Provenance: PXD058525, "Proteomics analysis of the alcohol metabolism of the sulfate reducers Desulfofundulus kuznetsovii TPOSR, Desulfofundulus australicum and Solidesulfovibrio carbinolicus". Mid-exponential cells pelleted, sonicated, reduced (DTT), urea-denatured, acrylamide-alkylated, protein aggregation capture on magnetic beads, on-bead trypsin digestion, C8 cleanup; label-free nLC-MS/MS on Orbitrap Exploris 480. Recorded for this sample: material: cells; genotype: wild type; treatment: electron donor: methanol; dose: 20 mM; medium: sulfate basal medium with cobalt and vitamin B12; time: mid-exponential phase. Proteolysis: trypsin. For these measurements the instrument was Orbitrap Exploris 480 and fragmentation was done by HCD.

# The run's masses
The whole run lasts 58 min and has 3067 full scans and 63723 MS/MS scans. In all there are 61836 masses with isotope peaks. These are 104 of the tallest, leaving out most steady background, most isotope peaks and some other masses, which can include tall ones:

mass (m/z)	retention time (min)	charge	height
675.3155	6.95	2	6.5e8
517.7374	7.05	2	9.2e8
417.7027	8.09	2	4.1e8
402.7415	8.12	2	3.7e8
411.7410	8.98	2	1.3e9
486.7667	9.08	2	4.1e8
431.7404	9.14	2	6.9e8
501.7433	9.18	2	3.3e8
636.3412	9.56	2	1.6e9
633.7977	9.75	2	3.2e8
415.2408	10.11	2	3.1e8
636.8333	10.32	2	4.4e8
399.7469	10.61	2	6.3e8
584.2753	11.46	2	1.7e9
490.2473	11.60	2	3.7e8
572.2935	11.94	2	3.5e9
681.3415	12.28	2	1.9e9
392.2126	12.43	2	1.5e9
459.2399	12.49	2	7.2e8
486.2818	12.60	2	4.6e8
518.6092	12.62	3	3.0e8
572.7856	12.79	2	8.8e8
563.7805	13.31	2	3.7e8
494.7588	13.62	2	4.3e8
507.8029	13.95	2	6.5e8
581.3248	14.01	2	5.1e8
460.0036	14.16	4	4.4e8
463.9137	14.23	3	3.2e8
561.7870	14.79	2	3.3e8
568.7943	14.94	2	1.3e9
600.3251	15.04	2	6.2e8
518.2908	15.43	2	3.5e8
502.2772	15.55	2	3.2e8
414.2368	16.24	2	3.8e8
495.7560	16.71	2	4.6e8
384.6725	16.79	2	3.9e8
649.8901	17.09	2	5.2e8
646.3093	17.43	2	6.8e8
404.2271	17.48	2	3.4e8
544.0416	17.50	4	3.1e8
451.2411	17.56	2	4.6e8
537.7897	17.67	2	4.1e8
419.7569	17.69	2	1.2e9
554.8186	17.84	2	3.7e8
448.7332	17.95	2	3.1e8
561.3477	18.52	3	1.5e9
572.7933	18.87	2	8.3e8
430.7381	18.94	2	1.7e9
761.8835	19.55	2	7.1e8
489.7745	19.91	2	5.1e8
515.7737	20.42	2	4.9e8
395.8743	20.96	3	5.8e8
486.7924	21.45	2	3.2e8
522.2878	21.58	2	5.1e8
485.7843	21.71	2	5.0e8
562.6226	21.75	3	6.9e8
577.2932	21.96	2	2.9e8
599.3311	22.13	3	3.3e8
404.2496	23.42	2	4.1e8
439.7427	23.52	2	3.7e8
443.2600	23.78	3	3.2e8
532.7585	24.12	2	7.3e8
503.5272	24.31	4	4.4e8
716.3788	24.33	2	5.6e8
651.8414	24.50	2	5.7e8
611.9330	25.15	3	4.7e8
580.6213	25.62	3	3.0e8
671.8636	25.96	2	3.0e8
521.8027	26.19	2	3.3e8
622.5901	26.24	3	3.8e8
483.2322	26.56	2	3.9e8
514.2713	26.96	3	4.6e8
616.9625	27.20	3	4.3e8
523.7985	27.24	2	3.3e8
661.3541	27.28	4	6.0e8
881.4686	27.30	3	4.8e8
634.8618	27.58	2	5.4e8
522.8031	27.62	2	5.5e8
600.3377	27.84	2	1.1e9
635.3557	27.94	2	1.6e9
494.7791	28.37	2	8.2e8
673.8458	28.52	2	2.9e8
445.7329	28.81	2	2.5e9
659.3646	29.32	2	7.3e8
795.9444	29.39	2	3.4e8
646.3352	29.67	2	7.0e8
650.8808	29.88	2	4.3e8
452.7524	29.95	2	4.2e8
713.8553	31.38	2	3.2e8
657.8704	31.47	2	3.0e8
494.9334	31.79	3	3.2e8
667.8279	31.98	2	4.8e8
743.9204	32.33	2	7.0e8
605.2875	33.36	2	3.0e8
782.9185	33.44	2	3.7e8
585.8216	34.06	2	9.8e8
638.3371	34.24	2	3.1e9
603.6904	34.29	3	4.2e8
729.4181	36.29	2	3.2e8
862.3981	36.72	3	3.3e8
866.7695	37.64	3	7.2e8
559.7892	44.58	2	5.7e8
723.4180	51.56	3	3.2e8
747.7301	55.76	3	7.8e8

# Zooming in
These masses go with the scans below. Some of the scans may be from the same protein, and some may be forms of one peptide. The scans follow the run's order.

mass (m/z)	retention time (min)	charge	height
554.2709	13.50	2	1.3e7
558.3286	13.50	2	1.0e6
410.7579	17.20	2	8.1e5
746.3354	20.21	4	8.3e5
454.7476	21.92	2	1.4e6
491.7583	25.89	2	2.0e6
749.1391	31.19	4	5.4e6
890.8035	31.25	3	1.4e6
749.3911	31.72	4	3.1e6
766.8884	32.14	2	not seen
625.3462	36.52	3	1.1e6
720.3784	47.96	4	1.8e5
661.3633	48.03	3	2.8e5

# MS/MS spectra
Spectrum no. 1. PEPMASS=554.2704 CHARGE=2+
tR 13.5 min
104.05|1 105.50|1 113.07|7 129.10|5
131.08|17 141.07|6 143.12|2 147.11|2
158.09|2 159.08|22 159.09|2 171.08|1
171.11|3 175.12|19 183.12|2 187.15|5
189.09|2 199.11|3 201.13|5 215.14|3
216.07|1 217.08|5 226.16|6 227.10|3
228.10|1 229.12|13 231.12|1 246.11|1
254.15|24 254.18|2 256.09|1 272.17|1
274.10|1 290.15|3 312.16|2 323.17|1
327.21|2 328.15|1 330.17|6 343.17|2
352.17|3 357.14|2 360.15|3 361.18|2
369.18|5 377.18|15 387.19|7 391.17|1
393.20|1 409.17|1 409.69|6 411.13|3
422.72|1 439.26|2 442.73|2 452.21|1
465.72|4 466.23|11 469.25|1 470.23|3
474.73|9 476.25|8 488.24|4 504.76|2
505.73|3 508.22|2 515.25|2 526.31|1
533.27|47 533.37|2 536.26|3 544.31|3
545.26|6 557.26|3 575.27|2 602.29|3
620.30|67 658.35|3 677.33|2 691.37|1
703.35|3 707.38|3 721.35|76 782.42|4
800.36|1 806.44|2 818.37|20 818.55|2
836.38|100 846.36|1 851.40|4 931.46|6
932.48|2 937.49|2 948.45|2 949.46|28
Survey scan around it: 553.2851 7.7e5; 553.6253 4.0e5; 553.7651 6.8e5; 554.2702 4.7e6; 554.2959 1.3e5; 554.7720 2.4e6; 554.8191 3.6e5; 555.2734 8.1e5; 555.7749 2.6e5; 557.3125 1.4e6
Plausible peptides:
1. GTLDTSGVSDR (99%)
Peak annotations: 836.38: y8, 721.35: y7, 620.30: y6, 533.27: y5, 949.46: y9, 254.15: b3-H2O, 159.08: b2, 818.37: y8-H2O, 175.12: y1, 131.08: a2, 377.18: y3, 229.12: LD internal, 466.23: y9-H2O^2, 476.25: y4, 387.19: b4, 330.17: TLD internal, 409.69: y8-H2O^2, 931.46: y9-H2O, 141.07: b2-H2O, 545.26: precursor-H2O^2, 369.18: b4-H2O, 217.08: DT internal, 187.15: TL-CO internal, 201.13: LD-CO internal, 488.24: b5, 470.23: b5-H2O, 352.17: y7-H2O^2, 360.15: y3-NH3, 215.14: TL internal, 557.26: b6-H2O, 290.15: y2, 602.29: y6-H2O, 703.35: y7-H2O, 189.09: TS internal, 312.16: TLD-H2O internal, 158.09: y1-NH3, 361.18: y7^2, 575.27: b6, 246.11: TSG internal, 171.08: TS-H2O internal, 228.10: TSG-H2O internal
Another precursor seems to contribute: VAMVYPKGDK/2 at m/z 554.30, with 147.11: y1, 171.11: b2, 544.31: y5, 707.38: y6, 806.44: y7, 937.49: y8

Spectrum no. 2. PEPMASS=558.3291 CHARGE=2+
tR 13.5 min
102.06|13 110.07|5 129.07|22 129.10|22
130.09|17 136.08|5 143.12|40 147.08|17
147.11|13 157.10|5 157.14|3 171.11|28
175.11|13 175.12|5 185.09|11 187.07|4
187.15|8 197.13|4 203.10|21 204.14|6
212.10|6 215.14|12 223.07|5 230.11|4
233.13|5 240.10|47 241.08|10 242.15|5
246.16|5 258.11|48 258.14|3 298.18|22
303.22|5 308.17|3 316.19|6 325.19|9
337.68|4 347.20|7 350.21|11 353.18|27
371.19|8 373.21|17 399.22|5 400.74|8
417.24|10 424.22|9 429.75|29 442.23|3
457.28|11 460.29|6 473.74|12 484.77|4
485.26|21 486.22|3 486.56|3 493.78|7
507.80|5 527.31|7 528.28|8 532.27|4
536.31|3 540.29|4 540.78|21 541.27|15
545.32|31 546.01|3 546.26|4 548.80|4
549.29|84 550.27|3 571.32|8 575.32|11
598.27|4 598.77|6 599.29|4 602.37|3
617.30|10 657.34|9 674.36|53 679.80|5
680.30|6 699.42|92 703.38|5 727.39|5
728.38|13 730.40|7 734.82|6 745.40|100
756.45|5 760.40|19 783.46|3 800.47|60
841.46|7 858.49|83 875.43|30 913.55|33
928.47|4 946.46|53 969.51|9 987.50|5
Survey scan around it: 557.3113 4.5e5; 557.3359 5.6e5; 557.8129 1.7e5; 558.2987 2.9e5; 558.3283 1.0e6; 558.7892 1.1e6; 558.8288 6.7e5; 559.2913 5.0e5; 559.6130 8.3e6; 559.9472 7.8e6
Plausible peptides:
1. TTITPGRLEK (99%)
Peak annotations: 699.42: y6, 800.47: y7, 913.55: y8, 298.18: b3-H2O, 129.10: y1-H2O, 203.10: b2, 130.09: y1-NH3, 147.11: y1, 102.06: E immonium, 175.11: a2, 350.21: y6^2, 185.09: b2-H2O, 457.28: y8^2, 417.24: b4, 400.74: y7^2, 316.19: b3, 399.22: b4-H2O, 507.80: y9^2, 602.37: y5, 258.14: y2-H2O

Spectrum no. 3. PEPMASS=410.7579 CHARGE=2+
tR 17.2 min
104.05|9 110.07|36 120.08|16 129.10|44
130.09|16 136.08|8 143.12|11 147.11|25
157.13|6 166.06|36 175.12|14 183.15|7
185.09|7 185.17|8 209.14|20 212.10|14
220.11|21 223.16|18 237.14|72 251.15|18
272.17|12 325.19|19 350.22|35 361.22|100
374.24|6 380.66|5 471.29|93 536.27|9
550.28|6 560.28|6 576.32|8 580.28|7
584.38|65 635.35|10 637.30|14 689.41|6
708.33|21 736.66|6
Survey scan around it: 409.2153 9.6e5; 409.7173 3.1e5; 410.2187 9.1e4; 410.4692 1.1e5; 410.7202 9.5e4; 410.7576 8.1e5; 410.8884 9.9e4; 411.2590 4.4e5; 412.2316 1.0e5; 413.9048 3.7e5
Plausible peptides:
1. VHIPNIK (98%)
Peak annotations: 361.22: y6^2, 471.29: y4, 237.14: b2, 584.38: y5, 129.10: y1-H2O, 110.07: H immonium, 350.22: b3, 147.11: y1, 209.14: a2, 325.19: IPN internal, 251.15: HI internal, 223.16: HI-CO internal, 130.09: y1-NH3, 212.10: PN internal, 374.24: y3

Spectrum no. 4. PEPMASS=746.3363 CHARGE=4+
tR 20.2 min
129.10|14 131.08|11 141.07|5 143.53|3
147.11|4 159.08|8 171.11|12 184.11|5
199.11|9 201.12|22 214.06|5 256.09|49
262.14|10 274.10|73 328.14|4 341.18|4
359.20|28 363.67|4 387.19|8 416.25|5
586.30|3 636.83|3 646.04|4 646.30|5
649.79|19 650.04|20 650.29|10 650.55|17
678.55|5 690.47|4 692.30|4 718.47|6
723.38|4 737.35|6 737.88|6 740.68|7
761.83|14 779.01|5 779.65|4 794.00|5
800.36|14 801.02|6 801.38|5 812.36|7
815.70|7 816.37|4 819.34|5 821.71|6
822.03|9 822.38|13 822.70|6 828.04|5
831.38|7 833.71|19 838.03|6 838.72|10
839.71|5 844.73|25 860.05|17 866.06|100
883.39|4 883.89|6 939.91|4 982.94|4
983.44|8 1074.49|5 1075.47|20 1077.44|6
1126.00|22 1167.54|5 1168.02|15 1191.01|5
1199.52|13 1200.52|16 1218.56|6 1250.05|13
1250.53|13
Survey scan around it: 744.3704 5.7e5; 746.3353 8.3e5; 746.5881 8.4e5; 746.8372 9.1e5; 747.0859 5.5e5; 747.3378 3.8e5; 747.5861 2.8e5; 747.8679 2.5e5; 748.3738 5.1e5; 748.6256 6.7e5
Plausible peptides: unassigned

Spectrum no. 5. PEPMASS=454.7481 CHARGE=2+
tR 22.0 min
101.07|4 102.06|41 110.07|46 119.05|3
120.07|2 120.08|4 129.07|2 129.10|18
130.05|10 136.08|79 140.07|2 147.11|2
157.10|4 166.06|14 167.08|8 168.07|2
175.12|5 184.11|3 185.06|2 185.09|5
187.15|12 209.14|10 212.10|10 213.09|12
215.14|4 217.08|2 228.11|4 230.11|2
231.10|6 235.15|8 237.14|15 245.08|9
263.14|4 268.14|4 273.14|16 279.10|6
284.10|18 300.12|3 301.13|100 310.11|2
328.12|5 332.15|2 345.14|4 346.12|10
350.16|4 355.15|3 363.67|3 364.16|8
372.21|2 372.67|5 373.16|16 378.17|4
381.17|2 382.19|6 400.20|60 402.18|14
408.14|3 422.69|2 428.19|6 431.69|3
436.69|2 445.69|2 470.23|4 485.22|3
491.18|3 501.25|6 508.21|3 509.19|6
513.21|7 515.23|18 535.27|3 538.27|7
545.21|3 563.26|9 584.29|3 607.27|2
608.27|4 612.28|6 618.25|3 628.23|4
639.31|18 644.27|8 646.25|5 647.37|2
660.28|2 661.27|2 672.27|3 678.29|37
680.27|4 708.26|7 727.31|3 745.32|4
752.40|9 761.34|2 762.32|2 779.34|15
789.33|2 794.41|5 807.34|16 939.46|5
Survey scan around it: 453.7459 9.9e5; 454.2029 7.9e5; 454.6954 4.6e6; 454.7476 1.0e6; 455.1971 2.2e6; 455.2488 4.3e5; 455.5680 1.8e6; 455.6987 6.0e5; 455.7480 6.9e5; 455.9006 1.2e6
Plausible peptides:
1. GVITTFDR (90%)
Peak annotations: 129.10: a2, 639.31: y5, 752.40: y6, 538.27: y4, 175.12: y1, 120.08: F immonium, 157.10: b2

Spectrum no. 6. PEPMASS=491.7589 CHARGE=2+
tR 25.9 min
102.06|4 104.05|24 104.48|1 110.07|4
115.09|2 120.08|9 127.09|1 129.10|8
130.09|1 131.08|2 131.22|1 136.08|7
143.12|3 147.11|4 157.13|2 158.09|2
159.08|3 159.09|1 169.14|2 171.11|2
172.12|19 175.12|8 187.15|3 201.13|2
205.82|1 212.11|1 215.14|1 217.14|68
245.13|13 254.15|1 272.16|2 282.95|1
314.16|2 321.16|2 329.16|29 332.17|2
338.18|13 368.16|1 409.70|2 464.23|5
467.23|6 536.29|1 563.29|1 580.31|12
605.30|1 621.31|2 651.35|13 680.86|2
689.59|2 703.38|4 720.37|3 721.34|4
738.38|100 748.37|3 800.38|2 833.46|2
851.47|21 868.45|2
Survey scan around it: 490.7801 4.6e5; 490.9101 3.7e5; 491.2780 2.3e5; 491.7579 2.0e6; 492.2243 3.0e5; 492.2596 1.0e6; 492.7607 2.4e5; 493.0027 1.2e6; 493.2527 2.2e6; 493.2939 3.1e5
Plausible peptides:
1. MLSALEYR (99%)
Peak annotations: 738.38: y6, 217.14: a2, 104.05: M immonium, 851.47: y7, 651.35: y5, 245.13: b2, 338.18: y2, 580.31: y4, 175.12: y1, 136.08: Y immonium, 467.23: y3, 102.06: E immonium, 720.37: y6-H2O, 159.08: SA internal, 272.16: LSA internal, 201.13: LS internal, 833.46: y7-H2O, 321.16: y2-NH3, 332.17: b3, 158.09: y1-NH3, 131.08: SA-CO internal, 254.15: LSA-H2O internal

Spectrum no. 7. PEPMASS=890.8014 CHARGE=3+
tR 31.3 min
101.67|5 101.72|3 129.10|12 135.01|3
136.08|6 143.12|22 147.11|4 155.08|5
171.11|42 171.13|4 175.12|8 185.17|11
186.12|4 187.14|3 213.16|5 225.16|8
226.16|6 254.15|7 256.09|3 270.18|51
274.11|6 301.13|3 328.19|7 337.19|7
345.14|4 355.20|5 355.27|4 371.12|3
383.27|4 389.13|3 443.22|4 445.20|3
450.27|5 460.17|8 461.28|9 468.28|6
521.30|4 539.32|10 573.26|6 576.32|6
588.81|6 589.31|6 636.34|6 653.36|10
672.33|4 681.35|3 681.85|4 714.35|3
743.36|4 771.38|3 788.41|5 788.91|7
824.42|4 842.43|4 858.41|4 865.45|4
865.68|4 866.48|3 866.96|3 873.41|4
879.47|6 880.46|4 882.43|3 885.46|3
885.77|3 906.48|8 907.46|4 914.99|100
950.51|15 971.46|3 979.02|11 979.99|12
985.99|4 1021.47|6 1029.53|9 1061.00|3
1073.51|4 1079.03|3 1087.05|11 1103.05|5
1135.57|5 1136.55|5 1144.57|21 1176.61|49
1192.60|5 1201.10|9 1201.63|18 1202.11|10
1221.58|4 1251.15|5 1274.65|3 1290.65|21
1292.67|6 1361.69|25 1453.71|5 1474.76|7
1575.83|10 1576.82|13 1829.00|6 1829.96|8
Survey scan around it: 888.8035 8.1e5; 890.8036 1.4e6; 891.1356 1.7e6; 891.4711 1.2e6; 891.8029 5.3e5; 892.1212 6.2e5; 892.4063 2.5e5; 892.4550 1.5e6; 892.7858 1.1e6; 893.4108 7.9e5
Plausible peptides: unknown

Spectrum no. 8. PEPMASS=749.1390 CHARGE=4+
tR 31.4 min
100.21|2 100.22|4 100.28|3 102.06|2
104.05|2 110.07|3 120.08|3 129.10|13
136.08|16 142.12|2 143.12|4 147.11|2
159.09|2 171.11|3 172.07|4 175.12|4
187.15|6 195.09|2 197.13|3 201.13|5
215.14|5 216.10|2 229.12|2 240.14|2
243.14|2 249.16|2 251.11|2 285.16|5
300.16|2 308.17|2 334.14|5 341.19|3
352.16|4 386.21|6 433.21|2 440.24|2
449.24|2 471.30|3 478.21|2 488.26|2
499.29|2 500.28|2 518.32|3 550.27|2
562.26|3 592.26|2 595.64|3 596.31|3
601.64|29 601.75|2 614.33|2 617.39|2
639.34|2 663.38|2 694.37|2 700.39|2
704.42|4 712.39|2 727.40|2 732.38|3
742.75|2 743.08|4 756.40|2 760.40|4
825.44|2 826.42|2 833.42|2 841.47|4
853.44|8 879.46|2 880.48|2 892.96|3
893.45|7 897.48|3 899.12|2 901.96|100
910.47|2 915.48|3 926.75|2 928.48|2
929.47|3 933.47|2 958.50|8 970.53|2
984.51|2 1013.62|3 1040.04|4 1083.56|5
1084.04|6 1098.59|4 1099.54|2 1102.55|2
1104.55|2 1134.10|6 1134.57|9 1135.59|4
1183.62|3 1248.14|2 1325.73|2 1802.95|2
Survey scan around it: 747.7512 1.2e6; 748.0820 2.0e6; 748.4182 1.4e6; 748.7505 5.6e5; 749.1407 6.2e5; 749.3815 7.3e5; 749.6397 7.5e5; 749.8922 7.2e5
Plausible peptides:
1. LTNGIEVTSYIPGEGHNLQEHSVVMIR (99%)
Peak annotations: 901.96: y16^2, 601.64: y16^3, 136.08: Y immonium, 958.50: y17^2, 853.44: y15^2, 893.45: y16-NH3^2, 187.15: a2, 386.21: b4, 1083.56: y19^2, 285.16: NGI internal, 201.13: VT internal, 215.14: b2, 334.14: TSY-H2O internal, 841.47: y7, 704.42: y6, 175.12: y1, 760.40: y13^2, 352.16: TSY internal, 143.12: GI-CO internal, 1098.59: y9, 172.07: NG internal, 1040.04: y18^2, 892.96: y16-H2O^2, 897.48: b9-H2O, 110.07: H immonium, 915.48: b9, 471.30: a5, 171.11: GI internal, 197.13: b2-H2O, 518.32: y4, 1183.62: y21^2, 970.53: y8, 826.42: b16-NH3^2, 229.12: EV internal, 499.29: b5, 617.39: y5, 1802.95: y16, 102.06: E immonium, 195.09: GH internal, 639.34: y17^3, 104.05: M immonium, 727.40: b7, 1248.14: y22^2, 251.11: SY internal, 1325.73: y11, 243.14: IE internal, 488.26: y12^3, 756.40: y20^3, 300.16: GIE internal, 592.26: PGEGHN internal, 216.10: TN internal

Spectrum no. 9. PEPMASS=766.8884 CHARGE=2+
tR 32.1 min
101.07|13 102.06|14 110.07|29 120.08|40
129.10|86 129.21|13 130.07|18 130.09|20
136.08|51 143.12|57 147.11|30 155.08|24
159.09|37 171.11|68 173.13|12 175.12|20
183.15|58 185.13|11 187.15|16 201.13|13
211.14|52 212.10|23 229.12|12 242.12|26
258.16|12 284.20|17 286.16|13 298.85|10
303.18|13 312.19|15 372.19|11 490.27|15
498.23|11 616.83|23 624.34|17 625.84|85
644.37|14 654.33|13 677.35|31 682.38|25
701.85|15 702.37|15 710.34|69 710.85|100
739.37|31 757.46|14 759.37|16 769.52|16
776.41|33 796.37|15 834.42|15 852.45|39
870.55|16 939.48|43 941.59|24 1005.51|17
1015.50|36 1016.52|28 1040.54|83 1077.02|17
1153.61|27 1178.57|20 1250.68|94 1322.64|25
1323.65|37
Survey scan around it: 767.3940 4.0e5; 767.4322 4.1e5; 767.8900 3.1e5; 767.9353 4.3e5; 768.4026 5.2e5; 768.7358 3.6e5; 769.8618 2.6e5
Plausible peptides:
1. IPGSYYLDFQTTK (99%)
Peak annotations: 710.85: y12^2 13C, 129.10: y1-H2O, 710.34: y12^2, 183.15: a2, 211.14: b2, 136.08: Y immonium, 120.08: F immonium, 852.45: y7, 1323.65: y11 13C, 1015.50: y8, 739.37: y6, 147.11: y1, 242.12: PGS internal, 1322.64: y11, 1178.57: y9, 130.09: y1-NH3, 624.34: y5, 834.42: y7-H2O, 101.07: Q immonium

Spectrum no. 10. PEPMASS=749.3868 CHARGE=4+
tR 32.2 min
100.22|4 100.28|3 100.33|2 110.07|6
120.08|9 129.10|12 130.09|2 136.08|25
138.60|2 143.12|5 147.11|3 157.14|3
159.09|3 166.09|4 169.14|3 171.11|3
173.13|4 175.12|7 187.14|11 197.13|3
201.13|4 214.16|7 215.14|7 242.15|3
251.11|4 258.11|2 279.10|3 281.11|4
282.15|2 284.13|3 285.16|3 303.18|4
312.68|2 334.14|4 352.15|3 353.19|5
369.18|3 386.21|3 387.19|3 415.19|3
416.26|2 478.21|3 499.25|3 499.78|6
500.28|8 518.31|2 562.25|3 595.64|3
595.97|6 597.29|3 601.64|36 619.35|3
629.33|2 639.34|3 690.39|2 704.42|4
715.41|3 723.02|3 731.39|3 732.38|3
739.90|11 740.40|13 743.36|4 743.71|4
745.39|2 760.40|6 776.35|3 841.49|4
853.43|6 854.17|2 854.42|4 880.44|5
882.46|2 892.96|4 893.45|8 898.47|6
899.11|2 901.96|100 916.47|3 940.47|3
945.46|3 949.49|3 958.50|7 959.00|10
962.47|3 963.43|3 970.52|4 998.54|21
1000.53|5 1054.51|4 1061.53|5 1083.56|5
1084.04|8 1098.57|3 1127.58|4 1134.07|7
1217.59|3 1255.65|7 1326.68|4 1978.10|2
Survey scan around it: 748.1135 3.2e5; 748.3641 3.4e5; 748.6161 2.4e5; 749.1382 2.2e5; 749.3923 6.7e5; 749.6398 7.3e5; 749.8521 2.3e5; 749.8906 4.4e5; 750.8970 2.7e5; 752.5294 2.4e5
Against scan 8, this peptide measures about 0.99 Da heavier. Shared peaks include that scan's y9, y13^2, y15^2, y16^2, y16^3, y17^2, y17^3 and y19^2. Moved by the same mass: scan 8's b4 to 387.19, b5 to 500.28, b9 to 916.47.
Plausible peptides:
1. LTN[Deamidated]GIEVTSYIPGEGHNLQEHSVVMIR (90%)
Peak annotations: 901.96: y16^2, 601.64: y16^3, 136.08: Y immonium, 187.14: a2, 959.00: y17^2 13C, 893.45: y16-NH3^2, 500.28: b5, 215.14: b2, 1134.07: y20^2, 175.12: y1, 214.16: LQ-CO internal, 958.50: y17^2, 898.47: b9-H2O, 110.07: H immonium, 853.43: y15^2, 760.40: y13^2, 1083.56: y19^2, 143.12: GI-CO internal, 1061.53: b10-H2O, 173.13: VT-CO internal, 334.14: TSY-H2O internal, 841.49: y7, 704.42: y6, 201.13: VT internal, 892.96: y16-H2O^2, 970.52: y8, 251.11: SY internal, 916.47: b9, 940.47: b18-NH3^2, 197.13: b2-H2O, 242.15: LQ internal, 639.34: y17^3, 415.19: N[Deamidated]GIE internal, 1098.57: y9, 352.15: TSY internal, 949.49: y17-H2O^2, 387.19: b4, 478.21: PGEGH internal, 284.13: PGE internal, 171.11: GI internal, 369.18: b4-H2O, 518.31: y4, 629.33: b6, 258.11: QE internal

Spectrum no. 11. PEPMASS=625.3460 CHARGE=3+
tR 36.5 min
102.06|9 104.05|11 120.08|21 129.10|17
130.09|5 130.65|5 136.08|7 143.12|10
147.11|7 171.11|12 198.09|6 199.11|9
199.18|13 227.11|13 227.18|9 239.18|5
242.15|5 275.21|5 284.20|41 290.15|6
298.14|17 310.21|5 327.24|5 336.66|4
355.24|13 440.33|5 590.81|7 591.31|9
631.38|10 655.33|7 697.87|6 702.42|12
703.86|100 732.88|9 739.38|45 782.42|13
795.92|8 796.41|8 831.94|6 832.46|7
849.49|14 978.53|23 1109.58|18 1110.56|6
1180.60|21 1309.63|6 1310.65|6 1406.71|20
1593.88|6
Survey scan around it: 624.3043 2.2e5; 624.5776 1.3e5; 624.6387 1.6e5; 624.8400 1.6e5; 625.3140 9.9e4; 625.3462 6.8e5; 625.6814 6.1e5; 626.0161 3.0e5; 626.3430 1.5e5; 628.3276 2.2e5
Plausible peptides:
1. LGLLAPEAMEFAGEGLKK (99%)
Peak annotations: 703.86: y13^2, 739.38: y14^2, 284.20: b3, 978.53: y9, 120.08: F immonium, 1180.60: y11, 1406.71: y13, 1109.58: y10, 129.10: y1-H2O, 298.14: APE internal, 849.49: y8, 227.11: PE internal, 355.24: GLLA internal, 199.18: LL-CO internal, 702.42: y7, 171.11: b2, 104.05: M immonium, 631.38: y6, 143.12: a2, 591.31: y11^2 13C, 199.11: PE-CO internal, 227.18: LL internal, 102.06: E immonium, 796.41: y15^2 13C, 795.92: y15^2, 147.11: y1, 655.33: y12^2, 832.46: y8-NH3, 590.81: y11^2, 275.21: y2, 130.09: y1-NH3

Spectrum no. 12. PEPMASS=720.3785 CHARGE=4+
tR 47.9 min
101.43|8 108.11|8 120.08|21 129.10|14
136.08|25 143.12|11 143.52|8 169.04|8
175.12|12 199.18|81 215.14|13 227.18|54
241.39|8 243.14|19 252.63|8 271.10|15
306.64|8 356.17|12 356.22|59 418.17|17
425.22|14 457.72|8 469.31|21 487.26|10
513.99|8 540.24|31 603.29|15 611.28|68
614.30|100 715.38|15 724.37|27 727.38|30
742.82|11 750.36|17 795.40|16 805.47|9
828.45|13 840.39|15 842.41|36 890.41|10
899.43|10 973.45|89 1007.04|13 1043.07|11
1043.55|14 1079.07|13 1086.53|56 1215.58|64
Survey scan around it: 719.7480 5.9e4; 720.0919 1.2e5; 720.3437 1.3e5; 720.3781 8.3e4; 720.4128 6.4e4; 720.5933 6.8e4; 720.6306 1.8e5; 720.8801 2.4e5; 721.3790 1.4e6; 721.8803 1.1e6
Plausible peptides:
1. IGIETEGKDDITLAKEVAEAALADYSR (90%)
Peak annotations: 611.28: y5, 540.24: y4, 724.37: y6, 136.08: Y immonium, 795.40: y7, 425.22: y3, 1007.04: b19^2, 828.45: b8, 175.12: y1, 143.12: a2

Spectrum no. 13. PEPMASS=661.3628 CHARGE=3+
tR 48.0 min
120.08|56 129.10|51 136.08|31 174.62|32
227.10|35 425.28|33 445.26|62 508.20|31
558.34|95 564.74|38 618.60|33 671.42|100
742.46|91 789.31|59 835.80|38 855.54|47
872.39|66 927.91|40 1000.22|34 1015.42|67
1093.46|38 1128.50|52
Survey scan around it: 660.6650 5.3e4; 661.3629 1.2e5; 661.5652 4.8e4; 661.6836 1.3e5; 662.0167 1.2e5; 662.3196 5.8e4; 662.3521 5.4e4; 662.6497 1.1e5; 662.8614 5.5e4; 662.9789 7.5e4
Plausible peptides: unknown

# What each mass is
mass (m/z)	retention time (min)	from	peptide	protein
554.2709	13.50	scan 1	GTLDTSGVSDR	rpsL
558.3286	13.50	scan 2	TTITPGRLEK	Carbon monoxide dehydrogenase (A0A1M6DNM0)
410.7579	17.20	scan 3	VHIPNIK	Carbon monoxide dehydrogenase (A0A1M6DNM0)
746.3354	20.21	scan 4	unknown	-
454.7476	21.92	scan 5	GVITTFDR	Carbon monoxide dehydrogenase (A0A1M6DNM0)
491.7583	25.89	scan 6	MLSALEYR	Carbon monoxide dehydrogenase (A0A1M6DNM0)
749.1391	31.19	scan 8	LTNGIEVTSYIPGEGHNLQEHSVVMIR	rpsL
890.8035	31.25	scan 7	unknown	-
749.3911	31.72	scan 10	LTN[Deamidated]GIEVTSYIPGEGHNLQEHSVVMIR	rpsL
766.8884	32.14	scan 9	IPGSYYLDFQTTK	Carbon monoxide dehydrogenase (A0A1M6DNM0)
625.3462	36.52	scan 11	LGLLAPEAMEFAGEGLKK	Carbon monoxide dehydrogenase (A0A1M6DNM0)
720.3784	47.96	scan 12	IGIETEGKDDITLAKEVAEAALADYSR	Carbon monoxide dehydrogenase (A0A1M6DNM0)
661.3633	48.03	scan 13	unknown	-

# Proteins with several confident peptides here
- Scans 1, 8 and 10: 2 peptides of Small ribosomal subunit protein uS12 (rpsL, A0A4P6HSS4, Solidesulfovibrio carbinolicus). These scans cover residues 57-83 and 100-110 of its 123 residues.
- Scans 2, 3, 5, 6, 9, 11 and 12: 7 peptides of Carbon monoxide dehydrogenase (SAMN02745219_00985, A0A1M6DNM0, Desulfofundulus thermosubterraneus). These scans cover residues 44-51, 150-176, 188-197, 380-392, 416-422, 506-523 and 642-649 of its 671 residues.